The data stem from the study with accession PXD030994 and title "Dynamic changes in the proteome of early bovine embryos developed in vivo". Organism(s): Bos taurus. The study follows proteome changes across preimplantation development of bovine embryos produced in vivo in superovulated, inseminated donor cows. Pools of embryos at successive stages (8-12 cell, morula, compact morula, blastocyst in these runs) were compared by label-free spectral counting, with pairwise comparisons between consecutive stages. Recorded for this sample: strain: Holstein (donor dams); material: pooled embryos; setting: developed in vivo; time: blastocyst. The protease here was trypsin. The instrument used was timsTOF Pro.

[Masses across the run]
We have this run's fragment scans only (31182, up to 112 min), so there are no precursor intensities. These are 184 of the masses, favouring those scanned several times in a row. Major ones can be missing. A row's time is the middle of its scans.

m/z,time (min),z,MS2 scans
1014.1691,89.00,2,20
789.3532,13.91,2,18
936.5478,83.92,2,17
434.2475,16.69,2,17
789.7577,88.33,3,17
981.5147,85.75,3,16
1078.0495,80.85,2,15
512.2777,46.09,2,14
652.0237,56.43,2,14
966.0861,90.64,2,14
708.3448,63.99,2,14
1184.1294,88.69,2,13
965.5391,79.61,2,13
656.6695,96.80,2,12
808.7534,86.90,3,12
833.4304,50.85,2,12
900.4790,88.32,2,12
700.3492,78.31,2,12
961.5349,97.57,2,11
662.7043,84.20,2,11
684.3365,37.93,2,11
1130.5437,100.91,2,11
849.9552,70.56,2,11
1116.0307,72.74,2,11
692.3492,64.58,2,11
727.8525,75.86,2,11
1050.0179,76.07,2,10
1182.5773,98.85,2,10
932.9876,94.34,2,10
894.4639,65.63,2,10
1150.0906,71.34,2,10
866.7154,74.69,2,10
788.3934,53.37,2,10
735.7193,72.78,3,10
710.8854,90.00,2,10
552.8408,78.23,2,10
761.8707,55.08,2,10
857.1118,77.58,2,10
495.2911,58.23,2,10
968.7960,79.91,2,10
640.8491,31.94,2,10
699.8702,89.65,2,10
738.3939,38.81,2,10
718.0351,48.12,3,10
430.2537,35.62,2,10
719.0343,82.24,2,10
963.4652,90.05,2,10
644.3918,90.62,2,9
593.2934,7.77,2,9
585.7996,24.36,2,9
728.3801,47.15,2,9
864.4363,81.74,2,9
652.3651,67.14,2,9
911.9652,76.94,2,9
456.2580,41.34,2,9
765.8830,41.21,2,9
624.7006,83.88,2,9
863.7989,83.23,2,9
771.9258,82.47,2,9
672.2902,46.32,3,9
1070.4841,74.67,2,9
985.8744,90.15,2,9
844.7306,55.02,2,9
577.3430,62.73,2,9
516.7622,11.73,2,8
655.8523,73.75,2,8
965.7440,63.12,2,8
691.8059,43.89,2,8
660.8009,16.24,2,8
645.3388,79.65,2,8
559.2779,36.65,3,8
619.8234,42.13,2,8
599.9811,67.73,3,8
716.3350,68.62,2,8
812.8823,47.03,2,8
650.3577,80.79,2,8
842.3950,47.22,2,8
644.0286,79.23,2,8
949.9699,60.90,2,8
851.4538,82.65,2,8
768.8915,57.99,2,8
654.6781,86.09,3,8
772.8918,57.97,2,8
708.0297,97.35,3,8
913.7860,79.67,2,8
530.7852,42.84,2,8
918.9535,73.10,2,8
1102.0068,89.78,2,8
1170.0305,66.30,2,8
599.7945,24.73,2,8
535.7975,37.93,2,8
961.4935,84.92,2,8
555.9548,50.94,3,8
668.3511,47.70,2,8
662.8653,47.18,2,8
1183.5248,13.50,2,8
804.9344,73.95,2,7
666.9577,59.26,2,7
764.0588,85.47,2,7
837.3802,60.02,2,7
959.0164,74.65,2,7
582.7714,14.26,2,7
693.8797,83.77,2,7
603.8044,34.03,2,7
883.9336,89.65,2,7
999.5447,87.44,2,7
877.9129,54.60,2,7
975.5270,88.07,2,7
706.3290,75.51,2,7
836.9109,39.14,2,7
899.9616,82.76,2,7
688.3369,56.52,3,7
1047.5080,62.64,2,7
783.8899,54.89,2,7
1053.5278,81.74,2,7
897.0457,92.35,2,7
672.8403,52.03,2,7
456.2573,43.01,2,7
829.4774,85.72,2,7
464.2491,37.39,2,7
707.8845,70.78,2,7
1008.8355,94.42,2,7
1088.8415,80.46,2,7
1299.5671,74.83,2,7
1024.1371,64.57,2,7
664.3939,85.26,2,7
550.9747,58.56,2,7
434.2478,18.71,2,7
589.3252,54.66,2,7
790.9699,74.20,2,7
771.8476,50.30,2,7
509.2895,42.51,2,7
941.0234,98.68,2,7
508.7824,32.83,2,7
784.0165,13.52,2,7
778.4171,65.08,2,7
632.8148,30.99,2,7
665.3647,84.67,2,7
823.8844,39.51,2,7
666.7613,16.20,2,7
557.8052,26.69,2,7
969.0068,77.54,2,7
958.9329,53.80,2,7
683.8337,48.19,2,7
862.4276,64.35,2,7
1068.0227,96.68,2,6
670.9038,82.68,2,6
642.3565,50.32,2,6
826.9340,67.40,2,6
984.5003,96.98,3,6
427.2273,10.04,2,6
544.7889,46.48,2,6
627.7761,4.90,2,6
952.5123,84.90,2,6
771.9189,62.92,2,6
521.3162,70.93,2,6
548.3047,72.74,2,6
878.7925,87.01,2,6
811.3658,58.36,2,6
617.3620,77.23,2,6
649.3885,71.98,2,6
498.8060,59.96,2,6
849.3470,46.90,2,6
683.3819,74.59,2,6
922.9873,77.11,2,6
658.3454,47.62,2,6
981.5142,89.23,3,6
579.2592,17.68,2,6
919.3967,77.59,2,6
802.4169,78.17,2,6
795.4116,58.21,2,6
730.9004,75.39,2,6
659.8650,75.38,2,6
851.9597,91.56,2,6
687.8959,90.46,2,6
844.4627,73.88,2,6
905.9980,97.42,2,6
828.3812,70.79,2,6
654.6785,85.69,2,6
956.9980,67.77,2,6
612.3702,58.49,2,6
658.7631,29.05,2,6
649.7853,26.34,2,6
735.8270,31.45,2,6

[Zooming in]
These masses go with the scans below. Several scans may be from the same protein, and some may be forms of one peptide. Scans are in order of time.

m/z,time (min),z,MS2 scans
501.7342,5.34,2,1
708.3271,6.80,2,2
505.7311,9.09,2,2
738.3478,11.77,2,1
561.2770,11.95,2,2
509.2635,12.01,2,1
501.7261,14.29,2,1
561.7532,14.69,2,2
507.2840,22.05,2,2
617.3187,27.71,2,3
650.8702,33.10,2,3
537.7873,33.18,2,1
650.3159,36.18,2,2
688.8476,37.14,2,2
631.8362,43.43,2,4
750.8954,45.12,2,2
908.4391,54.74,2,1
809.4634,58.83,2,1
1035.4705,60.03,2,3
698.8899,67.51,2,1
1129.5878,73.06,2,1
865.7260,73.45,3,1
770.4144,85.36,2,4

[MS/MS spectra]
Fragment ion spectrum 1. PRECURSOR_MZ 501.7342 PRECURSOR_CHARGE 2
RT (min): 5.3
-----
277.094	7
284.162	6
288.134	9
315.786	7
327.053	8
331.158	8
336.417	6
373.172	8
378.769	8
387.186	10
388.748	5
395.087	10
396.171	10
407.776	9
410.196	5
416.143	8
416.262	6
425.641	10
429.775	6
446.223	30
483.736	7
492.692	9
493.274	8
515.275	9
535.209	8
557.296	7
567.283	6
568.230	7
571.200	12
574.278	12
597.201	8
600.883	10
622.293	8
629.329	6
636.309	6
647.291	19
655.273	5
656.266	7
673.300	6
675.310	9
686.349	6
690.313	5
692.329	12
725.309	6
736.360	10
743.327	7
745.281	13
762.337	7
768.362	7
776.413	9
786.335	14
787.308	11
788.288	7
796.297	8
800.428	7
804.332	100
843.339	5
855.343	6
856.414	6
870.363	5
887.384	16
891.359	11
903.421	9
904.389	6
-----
Fragment assignments: 331.158 [y3-H2O] | 446.223 [y4] | 574.278 [y6] | 636.309 [b7-H2O] | 786.335 [y8-H2O] | 787.308 [y8-NH3] | 804.332 [y8] | 903.421 [y9]
Putative peptide: VVDDAGPDSK (0.90)
From: ATP-dependent RNA helicase (DDX18, F1N533)

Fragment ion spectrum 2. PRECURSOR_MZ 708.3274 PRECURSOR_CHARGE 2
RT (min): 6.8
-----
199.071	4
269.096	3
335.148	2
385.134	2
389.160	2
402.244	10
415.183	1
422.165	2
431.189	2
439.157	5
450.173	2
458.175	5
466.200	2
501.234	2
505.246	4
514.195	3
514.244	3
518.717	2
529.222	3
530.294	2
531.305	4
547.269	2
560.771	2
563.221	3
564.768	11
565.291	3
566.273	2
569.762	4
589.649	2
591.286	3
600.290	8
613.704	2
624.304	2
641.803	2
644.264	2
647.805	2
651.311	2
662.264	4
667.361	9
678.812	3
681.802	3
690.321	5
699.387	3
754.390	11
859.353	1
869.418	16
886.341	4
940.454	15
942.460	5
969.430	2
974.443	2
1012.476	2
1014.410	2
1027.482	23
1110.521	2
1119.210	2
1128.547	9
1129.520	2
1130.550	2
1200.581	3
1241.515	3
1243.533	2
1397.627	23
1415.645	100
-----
Fragment assignments: 199.071 [b2-H2O] | 389.160 [b4] | 402.244 [y3] | 505.246 [y9-H2O++] | 514.244 [y9++] | 529.222 [b6-H2O] | 530.294 [y4] | 564.768 [y10++] | 591.286 [y11-H2O++] | 600.290 [y11++] | 641.803 [y12-H2O++] | 662.264 [b7] | 667.361 [y5] | 754.390 [y6] | 869.418 [y7] | 886.341 [b9] | 940.454 [y8] | 1014.410 [b10] | 1027.482 [y9] | 1110.521 [y10-H2O] | 1128.547 [y10] | 1241.515 [b12] | 1415.645 [p]
Putative peptide: DTATSADSHQNLR (0.99)
From: N-acetylated-alpha-linked acidic dipeptidase 2 (NAALAD2, A0AAA9TAD7)

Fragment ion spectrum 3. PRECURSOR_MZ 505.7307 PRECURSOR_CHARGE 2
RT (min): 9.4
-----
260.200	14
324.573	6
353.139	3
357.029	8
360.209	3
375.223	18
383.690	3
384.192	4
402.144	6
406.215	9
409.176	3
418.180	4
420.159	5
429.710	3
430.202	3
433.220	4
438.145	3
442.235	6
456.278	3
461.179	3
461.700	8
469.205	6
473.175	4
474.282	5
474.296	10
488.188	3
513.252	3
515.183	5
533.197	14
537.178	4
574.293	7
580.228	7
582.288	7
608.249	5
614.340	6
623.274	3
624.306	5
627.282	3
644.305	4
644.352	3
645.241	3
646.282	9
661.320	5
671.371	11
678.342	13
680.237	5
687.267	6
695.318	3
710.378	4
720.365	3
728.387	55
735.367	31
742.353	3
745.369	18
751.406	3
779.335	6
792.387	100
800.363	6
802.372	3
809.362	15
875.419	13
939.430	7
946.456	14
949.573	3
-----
Fragment assignments: 260.200 [y2] | 375.223 [y3] | 456.278 [y4-H2O] | 461.700 [y9-NH3++] | 474.296 [y4] | 537.178 [b6] | 661.320 [y6-NH3] | 671.371 [y7-CH4SO] | 678.342 [y6] | 728.387 [y8-CH4SO] | 735.367 [y7] | 792.387 [y8] | 800.363 [b9-CH4SO] | 939.430 [y9]
Putative peptide: AM[+15.9949]GGGM[+15.9949]VDLK (0.99)
From: Inositol polyphosphate 1-phosphatase (INPP1, P21327)

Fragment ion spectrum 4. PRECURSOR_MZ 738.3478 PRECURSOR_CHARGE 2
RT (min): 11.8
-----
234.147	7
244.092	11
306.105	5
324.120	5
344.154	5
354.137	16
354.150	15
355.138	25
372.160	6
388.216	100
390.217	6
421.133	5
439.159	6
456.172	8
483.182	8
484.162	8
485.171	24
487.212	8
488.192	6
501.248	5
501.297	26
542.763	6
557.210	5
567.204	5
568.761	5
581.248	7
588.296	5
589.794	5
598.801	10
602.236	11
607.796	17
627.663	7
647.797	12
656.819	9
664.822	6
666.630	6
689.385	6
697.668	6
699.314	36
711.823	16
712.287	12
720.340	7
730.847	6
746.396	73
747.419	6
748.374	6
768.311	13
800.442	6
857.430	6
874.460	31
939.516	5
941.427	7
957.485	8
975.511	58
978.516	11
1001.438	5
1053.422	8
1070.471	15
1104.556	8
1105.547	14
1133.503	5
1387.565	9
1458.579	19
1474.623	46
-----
Fragment assignments: 234.147 [y2] | 244.092 [b2] | 344.154 [a3] | 354.137 [b3-H2O] | 388.216 [y4] | 483.182 [b4-H2O] | 484.162 [b4-NH3] | 487.212 [int(QETQ)] | 501.297 [y5] | 602.236 [b5] | 607.796 [y12-H2O++] | 664.822 [y13-H2O++] | 689.385 [y7] | 712.287 [b6-H2O] | 746.396 [y8] | 857.430 [y9-NH3] | 874.460 [y9] | 957.485 [y10-H2O] | 975.511 [y10] | 1070.471 [b10-H2O] | 1104.556 [y11]
Putative peptide: ENQETQGSTLPGSK (0.99)
From: N-terminal amino-acid N(alpha)-acetyltransferase NatA (NAA11, E1BIH2)

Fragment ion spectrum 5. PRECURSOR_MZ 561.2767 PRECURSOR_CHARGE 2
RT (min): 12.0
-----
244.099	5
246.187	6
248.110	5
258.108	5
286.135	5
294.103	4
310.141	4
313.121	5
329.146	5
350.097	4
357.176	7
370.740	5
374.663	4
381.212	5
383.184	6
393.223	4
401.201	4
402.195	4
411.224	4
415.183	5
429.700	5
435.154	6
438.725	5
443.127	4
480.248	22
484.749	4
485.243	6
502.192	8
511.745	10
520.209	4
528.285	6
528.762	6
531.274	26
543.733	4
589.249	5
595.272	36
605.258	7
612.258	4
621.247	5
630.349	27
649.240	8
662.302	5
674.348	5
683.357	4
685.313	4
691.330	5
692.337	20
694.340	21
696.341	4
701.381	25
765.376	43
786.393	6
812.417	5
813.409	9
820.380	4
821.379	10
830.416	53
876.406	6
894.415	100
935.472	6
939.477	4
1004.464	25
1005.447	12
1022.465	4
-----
Fragment assignments: 258.108 [int(QE)] | 286.135 [int(AVD)] | 329.146 [int(QEA)] | 350.097 [int(DSM[+15.9949])] | 357.176 [b3] | 393.223 [y3] | 415.183 [int(EAVD)] | 480.248 [y4] | 511.745 [y9++] | 531.274 [y5-CH4SO] | 595.272 [y5] | 694.340 [y6] | 701.381 [y7-CH4SO] | 765.376 [y7] | 830.416 [y8-CH4SO] | 876.406 [y8-H2O] | 894.415 [y8] | 1004.464 [y9-H2O] | 1005.447 [y9-NH3] | 1022.465 [y9]
Putative peptide: VQEAVDSM[+15.9949]VK (0.99)
From: Protein FAM136A (FAM136A, Q2HJI3)

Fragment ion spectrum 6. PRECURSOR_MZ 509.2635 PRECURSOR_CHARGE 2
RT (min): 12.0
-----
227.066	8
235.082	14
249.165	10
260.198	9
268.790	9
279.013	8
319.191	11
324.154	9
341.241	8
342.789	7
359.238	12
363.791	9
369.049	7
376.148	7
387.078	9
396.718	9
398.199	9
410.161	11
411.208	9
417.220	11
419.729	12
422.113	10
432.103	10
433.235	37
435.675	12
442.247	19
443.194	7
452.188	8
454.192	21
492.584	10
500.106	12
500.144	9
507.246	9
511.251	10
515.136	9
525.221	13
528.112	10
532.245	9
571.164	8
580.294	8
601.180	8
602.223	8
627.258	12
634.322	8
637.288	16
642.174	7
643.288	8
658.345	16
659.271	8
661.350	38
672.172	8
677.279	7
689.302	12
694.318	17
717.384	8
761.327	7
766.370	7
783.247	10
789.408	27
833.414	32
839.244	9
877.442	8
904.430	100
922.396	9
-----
Fragment assignments: 319.191 [y3] | 433.235 [y4] | 454.192 [b4-H2O] | 661.350 [y6] | 789.408 [y7] | 904.430 [y8]
Putative peptide: LDQDINATK (0.99)
From: Thyroid hormone receptor interactor 10 (TRIP10, A2VDU0)

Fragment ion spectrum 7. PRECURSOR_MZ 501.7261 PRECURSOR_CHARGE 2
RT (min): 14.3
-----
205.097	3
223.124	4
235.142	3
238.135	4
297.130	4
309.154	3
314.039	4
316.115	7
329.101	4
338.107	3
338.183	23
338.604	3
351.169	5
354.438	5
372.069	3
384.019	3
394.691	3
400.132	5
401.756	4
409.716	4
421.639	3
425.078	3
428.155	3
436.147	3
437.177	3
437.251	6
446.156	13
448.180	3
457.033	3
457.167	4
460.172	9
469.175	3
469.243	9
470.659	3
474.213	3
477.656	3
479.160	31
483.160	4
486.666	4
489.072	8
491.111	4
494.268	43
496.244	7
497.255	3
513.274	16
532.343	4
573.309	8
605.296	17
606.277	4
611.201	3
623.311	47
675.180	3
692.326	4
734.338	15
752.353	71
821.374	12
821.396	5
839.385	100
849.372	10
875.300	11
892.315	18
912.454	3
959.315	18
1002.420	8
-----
Fragment assignments: 338.183 [y2] | 437.251 [y3] | 494.268 [y4] | 605.296 [y5-H2O] | 606.277 [y5-NH3] | 623.311 [y5] | 734.338 [y6-H2O] | 752.353 [y6] | 821.374 [y7-H2O] | 839.385 [y7]
Putative peptide: YSEEGVYR (0.99)
From: Palmitoyl-protein thioesterase ABHD10, mitochondrial (ABHD10, Q5E9H9)

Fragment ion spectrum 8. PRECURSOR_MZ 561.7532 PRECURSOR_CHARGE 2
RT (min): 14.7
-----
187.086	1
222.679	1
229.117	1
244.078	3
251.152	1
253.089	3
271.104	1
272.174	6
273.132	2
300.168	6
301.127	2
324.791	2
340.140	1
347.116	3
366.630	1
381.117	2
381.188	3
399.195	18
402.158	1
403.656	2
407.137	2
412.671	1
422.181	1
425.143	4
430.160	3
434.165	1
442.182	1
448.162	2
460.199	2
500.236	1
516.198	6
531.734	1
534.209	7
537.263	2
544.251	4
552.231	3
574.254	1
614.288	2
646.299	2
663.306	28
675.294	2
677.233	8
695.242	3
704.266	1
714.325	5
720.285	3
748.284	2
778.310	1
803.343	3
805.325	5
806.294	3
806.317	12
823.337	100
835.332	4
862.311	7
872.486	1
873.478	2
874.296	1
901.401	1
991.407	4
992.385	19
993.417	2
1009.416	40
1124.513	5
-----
Fragment assignments: 272.174 [a2] | 273.132 [int(YH-CO)] | 300.168 [b2] | 301.127 [int(YH)] | 347.116 [int(WC[+57.0215])] | 381.188 [y3-H2O] | 399.195 [y3] | 403.656 [y6-NH3++] | 422.181 [b6-H2O++] | 448.162 [int(WC[+57.0215]T)] | 460.199 [b3] | 544.251 [y4-H2O] | 663.306 [y5] | 805.325 [y6-H2O] | 806.317 [y6-NH3] | 823.337 [y6] | 991.407 [y7-H2O] | 992.385 [y7-NH3] | 1009.416 [y7]
Putative peptide: LWC[+57.0215]TYHDK (0.99)
From: Aldo-keto reductase family 1 member B1 (AKR1B1, P16116)

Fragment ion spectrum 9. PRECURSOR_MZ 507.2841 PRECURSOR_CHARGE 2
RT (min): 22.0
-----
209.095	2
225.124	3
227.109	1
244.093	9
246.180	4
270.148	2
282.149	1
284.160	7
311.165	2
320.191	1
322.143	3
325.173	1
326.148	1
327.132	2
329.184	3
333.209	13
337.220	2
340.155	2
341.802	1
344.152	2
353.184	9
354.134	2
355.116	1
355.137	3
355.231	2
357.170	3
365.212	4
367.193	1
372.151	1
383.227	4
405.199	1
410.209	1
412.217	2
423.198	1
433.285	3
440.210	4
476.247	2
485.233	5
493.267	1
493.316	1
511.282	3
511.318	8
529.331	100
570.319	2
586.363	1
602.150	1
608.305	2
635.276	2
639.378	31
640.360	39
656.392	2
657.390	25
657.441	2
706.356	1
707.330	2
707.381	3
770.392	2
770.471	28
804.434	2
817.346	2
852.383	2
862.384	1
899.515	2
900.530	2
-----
Fragment assignments: 244.093 [b3] | 246.180 [y2] | 284.160 [int(PVS)] | 320.191 [y6-H2O++] | 333.209 [y3] | 357.170 [b4] | 383.227 [int(PVSV)] | 412.217 [int(QPVS)] | 485.233 [b5] | 511.318 [y5-H2O] | 529.331 [y5] | 639.378 [y6-H2O] | 640.360 [y6-NH3] | 657.390 [y6] | 770.471 [y7] | 899.515 [y8]
Putative peptide: GGEIQPVSVK (0.99)
From: 10 kDa heat shock protein, mitochondrial (HSPE1, P61603)

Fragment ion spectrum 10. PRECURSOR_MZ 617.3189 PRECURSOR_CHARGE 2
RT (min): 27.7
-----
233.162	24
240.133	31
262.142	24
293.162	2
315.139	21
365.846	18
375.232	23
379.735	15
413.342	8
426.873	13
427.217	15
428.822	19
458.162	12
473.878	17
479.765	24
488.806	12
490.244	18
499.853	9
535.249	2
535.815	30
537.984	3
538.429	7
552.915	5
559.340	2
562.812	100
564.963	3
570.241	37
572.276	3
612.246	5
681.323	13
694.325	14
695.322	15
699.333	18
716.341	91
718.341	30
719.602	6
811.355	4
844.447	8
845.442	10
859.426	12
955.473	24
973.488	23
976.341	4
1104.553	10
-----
Fragment assignments: 233.162 [a2] | 262.142 [y2] | 375.232 [y3] | 490.244 [y4] | 570.241 [int(PEDLD)] | 699.333 [y6-NH3] | 716.341 [y6] | 844.447 [y7] | 859.426 [b7] | 955.473 [b8-NH3] | 973.488 [y8]
Putative peptide: FIEKPEDLDK (0.99)
From: Glutathione S-transferase A1 (GSTA1, Q28035)

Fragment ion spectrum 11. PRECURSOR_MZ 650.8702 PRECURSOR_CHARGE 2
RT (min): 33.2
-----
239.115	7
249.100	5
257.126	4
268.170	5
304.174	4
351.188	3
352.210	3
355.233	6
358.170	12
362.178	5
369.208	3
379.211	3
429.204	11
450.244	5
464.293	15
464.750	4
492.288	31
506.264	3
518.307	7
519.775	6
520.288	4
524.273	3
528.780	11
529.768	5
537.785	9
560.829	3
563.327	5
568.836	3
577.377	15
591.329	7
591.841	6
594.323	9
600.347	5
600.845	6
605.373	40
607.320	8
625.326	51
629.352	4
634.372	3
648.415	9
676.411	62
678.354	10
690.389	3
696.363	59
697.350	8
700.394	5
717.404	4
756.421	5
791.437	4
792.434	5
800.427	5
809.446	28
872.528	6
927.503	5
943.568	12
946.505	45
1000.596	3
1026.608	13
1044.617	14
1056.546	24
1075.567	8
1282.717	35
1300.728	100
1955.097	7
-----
Fragment assignments: 239.115 [y2-H2O] | 257.126 [y2] | 355.233 [b3] | 358.170 [y3] | 429.204 [y4] | 450.244 [int(QHLA)] | 464.293 [a4] | 464.750 [y9-H2O++] | 492.288 [b4] | 528.780 [y10-H2O++] | 537.785 [y10++] | 577.377 [a5] | 594.323 [y11++] | 605.373 [b5] | 607.320 [y6-H2O] | 625.326 [y6] | 648.415 [a6] | 676.411 [b6] | 678.354 [y7-H2O] | 696.363 [y7] | 791.437 [y8-H2O] | 809.446 [y8] | 872.528 [b8] | 943.568 [b9] | 946.505 [y9] | 1026.608 [b10-H2O] | 1044.617 [b10] | 1056.546 [y10-H2O] | 1300.728 [p]
Putative peptide: LLQHLAPVATHT (0.99)
From: Inositol polyphosphate 1-phosphatase (INPP1, P21327)

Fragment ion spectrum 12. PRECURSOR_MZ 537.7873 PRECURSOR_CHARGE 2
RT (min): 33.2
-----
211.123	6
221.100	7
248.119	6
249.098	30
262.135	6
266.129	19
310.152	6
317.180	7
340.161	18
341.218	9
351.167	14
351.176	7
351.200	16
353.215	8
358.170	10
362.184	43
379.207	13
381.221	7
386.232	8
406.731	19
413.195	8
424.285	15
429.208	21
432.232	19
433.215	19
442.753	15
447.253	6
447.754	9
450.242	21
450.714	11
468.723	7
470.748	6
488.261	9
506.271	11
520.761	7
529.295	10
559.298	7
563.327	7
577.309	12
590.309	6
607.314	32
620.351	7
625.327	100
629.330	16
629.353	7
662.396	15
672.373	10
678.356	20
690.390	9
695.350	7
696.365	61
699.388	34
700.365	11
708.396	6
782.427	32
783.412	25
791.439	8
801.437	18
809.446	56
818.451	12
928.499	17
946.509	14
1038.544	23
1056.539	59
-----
Against scan 11, the neutral mass is about 226.17 Da lighter. Shared peaks include that scan's y3, y4, y6, y7, y8 and y9. Moved by the same mass: scan 11's b4 to 266.129 (b2 here), b5 to 379.207 (b3 here), b6 to 450.242 (b4 here), b10 to 818.451 (b8 here).
Fragment assignments: 249.098 [b2-NH3] | 266.129 [b2] | 310.152 [int(ATH)] | 340.161 [y3-H2O] | 358.170 [y3] | 362.184 [b3-NH3] | 379.207 [b3] | 429.208 [y4] | 432.232 [b4-H2O] | 433.215 [b4-NH3] | 450.242 [b4] | 506.271 [int(PVATH)] | 529.295 [b5-H2O] | 607.314 [y6-H2O] | 625.327 [y6] | 629.330 [b6-NH3] | 678.356 [y7-H2O] | 696.365 [y7] | 699.388 [b7-H2O] | 700.365 [b7-NH3] | 791.439 [y8-H2O] | 809.446 [y8] | 818.451 [b8] | 928.499 [y9-H2O] | 946.509 [y9]
Putative peptide: QHLAPVATHT (0.99)
From: Inositol polyphosphate 1-phosphatase (INPP1, P21327)

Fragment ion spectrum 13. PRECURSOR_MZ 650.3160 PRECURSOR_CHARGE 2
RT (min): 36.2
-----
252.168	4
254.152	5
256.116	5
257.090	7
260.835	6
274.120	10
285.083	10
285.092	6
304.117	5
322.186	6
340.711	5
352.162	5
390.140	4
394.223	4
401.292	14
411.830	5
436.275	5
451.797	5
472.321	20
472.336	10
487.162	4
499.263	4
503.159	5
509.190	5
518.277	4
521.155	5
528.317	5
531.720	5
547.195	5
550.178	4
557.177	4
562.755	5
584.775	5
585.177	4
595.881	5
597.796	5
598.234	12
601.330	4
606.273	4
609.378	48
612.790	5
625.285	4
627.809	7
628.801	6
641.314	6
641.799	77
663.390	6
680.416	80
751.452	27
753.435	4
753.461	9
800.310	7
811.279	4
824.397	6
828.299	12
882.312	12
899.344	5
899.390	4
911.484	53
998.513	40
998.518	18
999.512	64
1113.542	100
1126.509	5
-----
Fragment assignments: 274.120 [a2] | 322.186 [int(HAI)] | 340.711 [y6++] | 390.140 [int(SC[+57.0215]AA)] | 472.321 [y4] | 609.378 [y5] | 641.314 [p-H2O++] | 641.799 [p-NH3++] | 663.390 [y6-NH3] | 680.416 [y6] | 751.452 [y7] | 800.310 [a7] | 828.299 [b7] | 899.344 [b8] | 911.484 [y8] | 998.518 [y9] | 1113.542 [y10]
Putative peptide: WDSC[+57.0215]AAHAILR (0.99)
From: Inositol polyphosphate 1-phosphatase (INPP1, P21327)

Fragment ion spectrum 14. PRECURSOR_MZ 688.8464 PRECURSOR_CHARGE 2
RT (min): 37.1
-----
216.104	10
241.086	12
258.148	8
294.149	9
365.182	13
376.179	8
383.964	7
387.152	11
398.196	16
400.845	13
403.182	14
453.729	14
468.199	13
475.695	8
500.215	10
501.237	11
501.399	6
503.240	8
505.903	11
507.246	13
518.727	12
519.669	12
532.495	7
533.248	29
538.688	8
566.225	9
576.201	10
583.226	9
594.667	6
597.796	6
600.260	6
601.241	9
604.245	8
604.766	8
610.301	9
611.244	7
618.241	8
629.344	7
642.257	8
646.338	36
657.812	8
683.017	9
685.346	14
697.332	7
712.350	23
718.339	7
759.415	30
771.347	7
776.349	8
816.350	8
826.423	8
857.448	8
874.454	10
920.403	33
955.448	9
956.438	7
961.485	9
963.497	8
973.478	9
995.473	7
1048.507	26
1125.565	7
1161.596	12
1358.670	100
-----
Fragment assignments: 258.148 [y2-NH3] | 398.196 [b4-H2O] | 403.182 [int(LSSD)] | 503.240 [b5] | 533.248 [y4] | 600.260 [b6-H2O] | 601.241 [b6-NH3] | 646.338 [y5] | 759.415 [y6] | 826.423 [b8-H2O] | 874.454 [y7] | 956.438 [b9-NH3] | 961.485 [y8] | 973.478 [b9] | 1048.507 [y9] | 1161.596 [y10]
Putative peptide: QSLSSDIIEEQK (0.99)
From: Ribosyldihydronicotinamide dehydrogenase [quinone] (NQO2, Q3SZT2)

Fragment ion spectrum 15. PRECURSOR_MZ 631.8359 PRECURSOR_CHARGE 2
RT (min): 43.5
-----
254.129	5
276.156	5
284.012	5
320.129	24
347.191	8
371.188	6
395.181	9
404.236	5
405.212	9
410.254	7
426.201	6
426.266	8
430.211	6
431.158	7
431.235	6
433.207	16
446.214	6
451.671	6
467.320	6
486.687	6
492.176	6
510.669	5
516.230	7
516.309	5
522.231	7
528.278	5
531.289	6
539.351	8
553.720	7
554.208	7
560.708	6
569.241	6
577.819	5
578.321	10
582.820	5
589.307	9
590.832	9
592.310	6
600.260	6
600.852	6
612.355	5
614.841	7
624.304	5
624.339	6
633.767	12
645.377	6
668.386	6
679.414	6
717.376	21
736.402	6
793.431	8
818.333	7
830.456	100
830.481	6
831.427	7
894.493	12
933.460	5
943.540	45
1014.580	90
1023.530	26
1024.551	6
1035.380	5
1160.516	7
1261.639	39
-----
Fragment assignments: 276.156 [y2] | 320.129 [b3] | 347.191 [y3] | 426.266 [int(AILQ)] | 433.207 [b4] | 528.278 [b5-H2O] | 717.376 [y6] | 830.456 [y7] | 943.540 [y8] | 1014.580 [y9]
Putative peptide: TM[+15.9949]AILQIEAEK (0.99)
From: NADH dehydrogenase [ubiquinone] 1 beta subcomplex subunit 5, mitochondrial (NDUFB5, Q02380)

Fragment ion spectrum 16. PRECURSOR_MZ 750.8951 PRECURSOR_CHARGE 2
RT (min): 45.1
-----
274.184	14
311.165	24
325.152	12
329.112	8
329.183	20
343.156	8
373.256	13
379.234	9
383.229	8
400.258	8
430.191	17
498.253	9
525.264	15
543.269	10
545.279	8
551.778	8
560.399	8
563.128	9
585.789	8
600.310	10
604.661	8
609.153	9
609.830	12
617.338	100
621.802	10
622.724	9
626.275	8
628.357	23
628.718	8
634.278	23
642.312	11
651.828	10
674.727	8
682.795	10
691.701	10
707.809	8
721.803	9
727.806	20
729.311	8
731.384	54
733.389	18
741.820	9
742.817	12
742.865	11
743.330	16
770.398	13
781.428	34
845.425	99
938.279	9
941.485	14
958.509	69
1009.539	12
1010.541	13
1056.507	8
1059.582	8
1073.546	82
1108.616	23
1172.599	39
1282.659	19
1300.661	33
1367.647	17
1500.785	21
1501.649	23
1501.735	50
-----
Fragment assignments: 274.184 [y2] | 311.165 [b3-H2O] | 329.183 [b3] | 373.256 [y3] | 430.191 [int(SQVD)] | 525.264 [b5-H2O] | 543.269 [b5] | 600.310 [y5-NH3] | 617.338 [y5] | 642.312 [y11-NH3++] | 731.384 [y6] | 770.398 [b7] | 781.428 [y7-CH4SO] | 845.425 [y7] | 941.485 [y8-NH3] | 958.509 [y8] | 1009.539 [y9-CH4SO] | 1010.541 [y9-CH4SO isotope] | 1056.507 [y9-NH3] | 1073.546 [y9] | 1172.599 [y10] | 1282.659 [y11-H2O] | 1300.661 [y11] | 1500.785 [p]
Putative peptide: LSQVDLNNPM[+15.9949]VVR (0.99)
From: N-acetylated-alpha-linked acidic dipeptidase 2 (NAALAD2, A0AAA9TAD7)

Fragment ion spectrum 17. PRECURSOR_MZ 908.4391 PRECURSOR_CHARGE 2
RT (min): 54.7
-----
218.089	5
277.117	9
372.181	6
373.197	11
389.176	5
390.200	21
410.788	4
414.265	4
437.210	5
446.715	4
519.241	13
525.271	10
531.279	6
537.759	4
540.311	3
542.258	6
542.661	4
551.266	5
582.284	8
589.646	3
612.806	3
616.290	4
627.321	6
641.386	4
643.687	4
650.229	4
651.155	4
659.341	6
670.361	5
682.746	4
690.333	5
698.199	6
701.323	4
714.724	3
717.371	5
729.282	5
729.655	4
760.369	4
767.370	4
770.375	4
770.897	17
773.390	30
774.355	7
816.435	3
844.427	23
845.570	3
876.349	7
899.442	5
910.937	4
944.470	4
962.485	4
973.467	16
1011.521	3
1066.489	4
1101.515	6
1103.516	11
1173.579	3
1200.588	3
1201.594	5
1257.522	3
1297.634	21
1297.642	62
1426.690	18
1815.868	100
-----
Fragment assignments: 277.117 [b2] | 390.200 [b3] | 519.241 [b4] | 531.279 [y5] | 542.258 [y11-H2O++] | 551.266 [y11++] | 582.284 [int(PVQEAG)] | 616.290 [b5] | 659.341 [y6] | 770.375 [y15++] | 773.390 [y8] | 844.427 [y9] | 899.442 [p-H2O++] | 973.467 [y10] | 1101.515 [y11] | 1200.588 [y12] | 1297.642 [y13] | 1426.690 [y14] | 1815.868 [p]
Putative peptide: EFLEPVQEAGGQADAVR (0.99)
From: Cell growth regulator with EF hand domain protein 1 (CGREF1, Q24JZ6)

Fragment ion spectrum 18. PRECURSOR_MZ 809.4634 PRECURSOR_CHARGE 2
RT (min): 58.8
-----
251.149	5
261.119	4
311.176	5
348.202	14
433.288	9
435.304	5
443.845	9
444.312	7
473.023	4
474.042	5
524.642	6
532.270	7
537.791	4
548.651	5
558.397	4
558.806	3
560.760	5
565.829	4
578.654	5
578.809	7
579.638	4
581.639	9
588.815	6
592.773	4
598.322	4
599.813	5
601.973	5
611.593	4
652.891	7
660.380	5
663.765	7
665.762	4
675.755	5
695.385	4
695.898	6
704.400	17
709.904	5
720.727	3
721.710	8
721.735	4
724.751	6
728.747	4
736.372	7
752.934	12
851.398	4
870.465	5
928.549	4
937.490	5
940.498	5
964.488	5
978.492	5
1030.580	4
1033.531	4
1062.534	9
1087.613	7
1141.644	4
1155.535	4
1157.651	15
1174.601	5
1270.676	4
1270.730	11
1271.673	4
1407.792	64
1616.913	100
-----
Fragment assignments: 348.202 [b3] | 444.312 [y4] | 578.809 [b11-H2O++] | 695.385 [y13-H2O++] | 695.898 [y13-NH3++] | 704.400 [y13++] | 752.934 [y14++] | 928.549 [y8] | 1157.651 [y11] | 1174.601 [b11] | 1270.676 [b12-NH3] | 1270.730 [y12] | 1271.673 [b12-NH3 isotope] | 1407.792 [y13]
Putative peptide: LPHLAGTEQNLLLAK (0.90)
From: N-acetylated-alpha-linked acidic dipeptidase 2 (NAALAD2, A0AAA9TAD7)

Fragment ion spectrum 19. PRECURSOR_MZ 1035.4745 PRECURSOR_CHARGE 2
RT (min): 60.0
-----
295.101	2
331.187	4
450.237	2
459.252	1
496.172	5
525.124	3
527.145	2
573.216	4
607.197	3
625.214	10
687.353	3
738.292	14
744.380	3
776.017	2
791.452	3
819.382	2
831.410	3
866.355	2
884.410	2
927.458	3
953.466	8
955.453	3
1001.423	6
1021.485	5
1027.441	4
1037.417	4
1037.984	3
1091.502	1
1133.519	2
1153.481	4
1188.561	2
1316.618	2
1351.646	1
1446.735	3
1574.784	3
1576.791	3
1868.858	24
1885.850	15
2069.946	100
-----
Fragment assignments: 295.101 [y2] | 496.172 [y4] | 607.197 [y5-H2O] | 625.214 [y5] | 738.292 [y6] | 866.355 [y7] | 1091.502 [b10] | 1351.646 [y12-CH4SO] | 1574.784 [b14] | 1868.858 [y16] | 2069.946 [p]
Putative peptide: NSPNELEVHAIQLENSEM[+15.9949] (0.90)
From: Cell growth regulator with EF hand domain protein 1 (CGREF1, Q24JZ6)

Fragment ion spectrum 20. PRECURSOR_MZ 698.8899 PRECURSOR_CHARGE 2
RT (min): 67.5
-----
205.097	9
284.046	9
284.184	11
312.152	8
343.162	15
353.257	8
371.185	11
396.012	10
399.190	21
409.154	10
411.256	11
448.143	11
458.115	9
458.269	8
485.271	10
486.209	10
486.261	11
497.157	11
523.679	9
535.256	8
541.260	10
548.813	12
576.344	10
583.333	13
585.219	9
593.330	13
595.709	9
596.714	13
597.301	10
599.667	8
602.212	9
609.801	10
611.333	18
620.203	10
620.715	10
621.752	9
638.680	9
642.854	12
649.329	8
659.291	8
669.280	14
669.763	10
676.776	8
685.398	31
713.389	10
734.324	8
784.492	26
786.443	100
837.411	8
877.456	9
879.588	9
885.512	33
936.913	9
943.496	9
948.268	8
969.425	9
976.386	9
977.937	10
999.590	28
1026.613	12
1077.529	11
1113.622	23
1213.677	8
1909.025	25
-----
Fragment assignments: 312.152 [int(PVD)] | 399.190 [b4] | 458.269 [y4] | 593.330 [b6-H2O] | 611.333 [b6] | 685.398 [y7] | 786.443 [y8] | 885.512 [y9] | 1113.622 [y11]
Putative peptide: SPVDLVTGGISPVR (0.90)
From: Lipopolysaccharide-responsive and beige-like anchor protein (LRBA, A0A3Q1MGD3)

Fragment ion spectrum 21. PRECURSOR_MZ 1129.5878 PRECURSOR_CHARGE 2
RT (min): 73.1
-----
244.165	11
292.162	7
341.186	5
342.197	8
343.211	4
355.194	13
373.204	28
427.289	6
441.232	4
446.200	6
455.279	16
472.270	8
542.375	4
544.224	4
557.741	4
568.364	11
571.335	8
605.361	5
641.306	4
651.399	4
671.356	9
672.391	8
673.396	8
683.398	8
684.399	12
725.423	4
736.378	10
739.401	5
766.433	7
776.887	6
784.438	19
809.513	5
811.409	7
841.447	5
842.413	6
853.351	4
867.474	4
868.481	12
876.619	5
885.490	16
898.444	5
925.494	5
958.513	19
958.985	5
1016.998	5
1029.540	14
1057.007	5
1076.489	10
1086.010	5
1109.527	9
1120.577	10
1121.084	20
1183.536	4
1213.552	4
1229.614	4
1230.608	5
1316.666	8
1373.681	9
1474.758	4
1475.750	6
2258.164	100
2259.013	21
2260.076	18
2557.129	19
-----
Fragment assignments: 244.165 [y2] | 342.197 [b3] | 355.194 [y3-H2O] | 373.204 [y3] | 427.289 [a4] | 455.279 [b4] | 472.270 [y4] | 568.364 [b5] | 571.335 [y5] | 672.391 [y6] | 683.398 [b6] | 725.423 [y7-H2O] | 766.433 [b7-H2O] | 784.438 [b7] | 867.474 [b8-H2O] | 885.490 [b8] | 958.513 [y9] | 958.985 [y19++] | 1029.540 [b10] | 1120.577 [p-H2O++] | 1121.084 [p-NH3++] | 1229.614 [y12] | 1230.608 [y12 isotope] | 1316.666 [y13] | 1373.681 [y14] | 1474.758 [y15] | 1475.750 [y15 isotope] | 2258.164 [p]
Putative peptide: IIDIIDTTGSGDVNTATVVEPK (0.99)
From: Tripeptidyl-peptidase 2 (TPP2, A5PK39)

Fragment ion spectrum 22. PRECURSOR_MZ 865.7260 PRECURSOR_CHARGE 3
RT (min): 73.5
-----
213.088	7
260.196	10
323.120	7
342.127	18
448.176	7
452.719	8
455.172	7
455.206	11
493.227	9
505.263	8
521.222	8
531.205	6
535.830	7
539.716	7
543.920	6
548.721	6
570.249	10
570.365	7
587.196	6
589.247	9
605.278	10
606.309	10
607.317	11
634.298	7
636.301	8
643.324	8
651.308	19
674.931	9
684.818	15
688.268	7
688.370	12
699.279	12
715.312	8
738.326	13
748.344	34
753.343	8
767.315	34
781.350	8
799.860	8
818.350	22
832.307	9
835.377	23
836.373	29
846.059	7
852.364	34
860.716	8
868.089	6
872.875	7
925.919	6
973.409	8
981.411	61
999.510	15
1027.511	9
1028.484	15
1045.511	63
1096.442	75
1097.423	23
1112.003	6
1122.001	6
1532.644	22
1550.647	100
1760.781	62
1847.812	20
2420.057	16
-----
Fragment assignments: 213.088 [int(PD)] | 260.196 [y2] | 342.127 [int(PDE)] | 493.227 [a4] | 521.222 [b4] | 539.716 [y9-H2O++] | 548.721 [y9++] | 606.309 [a5] | 634.298 [b5] | 651.308 [y5] | 699.279 [int(PDEIDE)] | 738.326 [y6] | 748.344 [b6] | 767.315 [y13-NH3++] | 818.350 [b7-NH3] | 835.377 [b7] | 852.364 [y7] | 981.411 [y8] | 1027.511 [b9-H2O] | 1028.484 [b9-NH3] | 1045.511 [b9] | 1096.442 [y9] | 1532.644 [y13-H2O] | 1550.647 [y13] | 1760.781 [y15] | 1847.812 [y16]
Putative peptide: LDEYLNSPLPDEIDENSM[+15.9949]EDIK (0.99)
From: Chloride intracellular channel protein 4 (CLIC4, Q9XSA7)

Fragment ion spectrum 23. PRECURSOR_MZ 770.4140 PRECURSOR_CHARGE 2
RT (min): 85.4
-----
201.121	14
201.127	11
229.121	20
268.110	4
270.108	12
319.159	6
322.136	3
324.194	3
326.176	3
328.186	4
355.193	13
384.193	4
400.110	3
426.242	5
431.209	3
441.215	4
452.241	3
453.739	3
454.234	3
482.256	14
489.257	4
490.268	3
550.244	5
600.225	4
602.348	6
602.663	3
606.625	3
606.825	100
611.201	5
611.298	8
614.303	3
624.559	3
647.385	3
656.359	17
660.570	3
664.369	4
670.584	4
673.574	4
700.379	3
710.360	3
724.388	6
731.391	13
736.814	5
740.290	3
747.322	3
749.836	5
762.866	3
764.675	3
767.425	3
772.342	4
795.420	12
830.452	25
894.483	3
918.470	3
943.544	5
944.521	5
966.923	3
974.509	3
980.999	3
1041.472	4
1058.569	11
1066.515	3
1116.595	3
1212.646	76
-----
Fragment assignments: 201.121 [a2] | 229.121 [b2] | 270.108 [int(PGD)] | 319.159 [y3] | 328.186 [b3] | 482.256 [b5] | 489.257 [y5] | 602.348 [y6] | 606.825 [y12++] | 611.298 [int(PGDIVE)] | 656.359 [y13++] | 710.360 [b7] | 731.391 [y7] | 830.452 [y8] | 943.544 [y9] | 1058.569 [y10] | 1212.646 [y12]
Putative peptide: DIVPGDIVEIAVGDK (0.99)
From: Calcium-transporting ATPase (ATP2A2, A0AAA9T933)

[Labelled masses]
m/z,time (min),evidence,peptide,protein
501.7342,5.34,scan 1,VVDDAGPDSK,DDX18
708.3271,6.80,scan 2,DTATSADSHQNLR,NAALAD2
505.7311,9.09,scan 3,AM[+15.9949]GGGM[+15.9949]VDLK,INPP1
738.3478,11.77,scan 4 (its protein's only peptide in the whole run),ENQETQGSTLPGSK,NAA11 (rests on one peptide)
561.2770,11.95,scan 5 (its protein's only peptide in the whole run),VQEAVDSM[+15.9949]VK,FAM136A (rests on one peptide)
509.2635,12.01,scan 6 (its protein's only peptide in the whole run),LDQDINATK,TRIP10 (rests on one peptide)
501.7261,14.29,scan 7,YSEEGVYR,ABHD10
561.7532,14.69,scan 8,LWC[+57.0215]TYHDK,AKR1B1
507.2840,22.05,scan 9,GGEIQPVSVK,HSPE1
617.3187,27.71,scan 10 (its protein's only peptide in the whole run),FIEKPEDLDK,GSTA1 (rests on one peptide)
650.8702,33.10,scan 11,LLQHLAPVATHT,INPP1
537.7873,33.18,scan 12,QHLAPVATHT,INPP1
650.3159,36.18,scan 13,WDSC[+57.0215]AAHAILR,INPP1
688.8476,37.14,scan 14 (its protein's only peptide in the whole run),QSLSSDIIEEQK,NQO2 (rests on one peptide)
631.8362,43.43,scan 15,TM[+15.9949]AILQIEAEK,NDUFB5
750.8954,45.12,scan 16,LSQVDLNNPM[+15.9949]VVR,NAALAD2
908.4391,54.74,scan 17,EFLEPVQEAGGQADAVR,CGREF1
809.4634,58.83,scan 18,LPHLAGTEQNLLLAK,NAALAD2
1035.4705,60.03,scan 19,NSPNELEVHAIQLENSEM[+15.9949],CGREF1
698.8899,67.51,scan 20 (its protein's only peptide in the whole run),SPVDLVTGGISPVR,LRBA (rests on one peptide)
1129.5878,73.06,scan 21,IIDIIDTTGSGDVNTATVVEPK,TPP2
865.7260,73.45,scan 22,LDEYLNSPLPDEIDENSM[+15.9949]EDIK,CLIC4
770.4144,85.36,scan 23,DIVPGDIVEIAVGDK,ATP2A2

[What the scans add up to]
- Scans 2, 16 and 18: 3 peptides of N-acetylated-alpha-linked acidic dipeptidase 2 (NAALAD2, A0AAA9TAD7). These scans cover residues 36-48, 70-84 and 640-652 of its 740 residues.
- Scans 3, 11, 12 and 13: 4 peptides of Inositol polyphosphate 1-phosphatase (INPP1, P21327). These scans cover residues 316-336 and 389-400 of its 400 residues.
- Scans 17 and 19: 2 peptides of Cell growth regulator with EF hand domain protein 1 (CGREF1, Q24JZ6). These scans cover residues 195-211 and 245-262 of its 262 residues.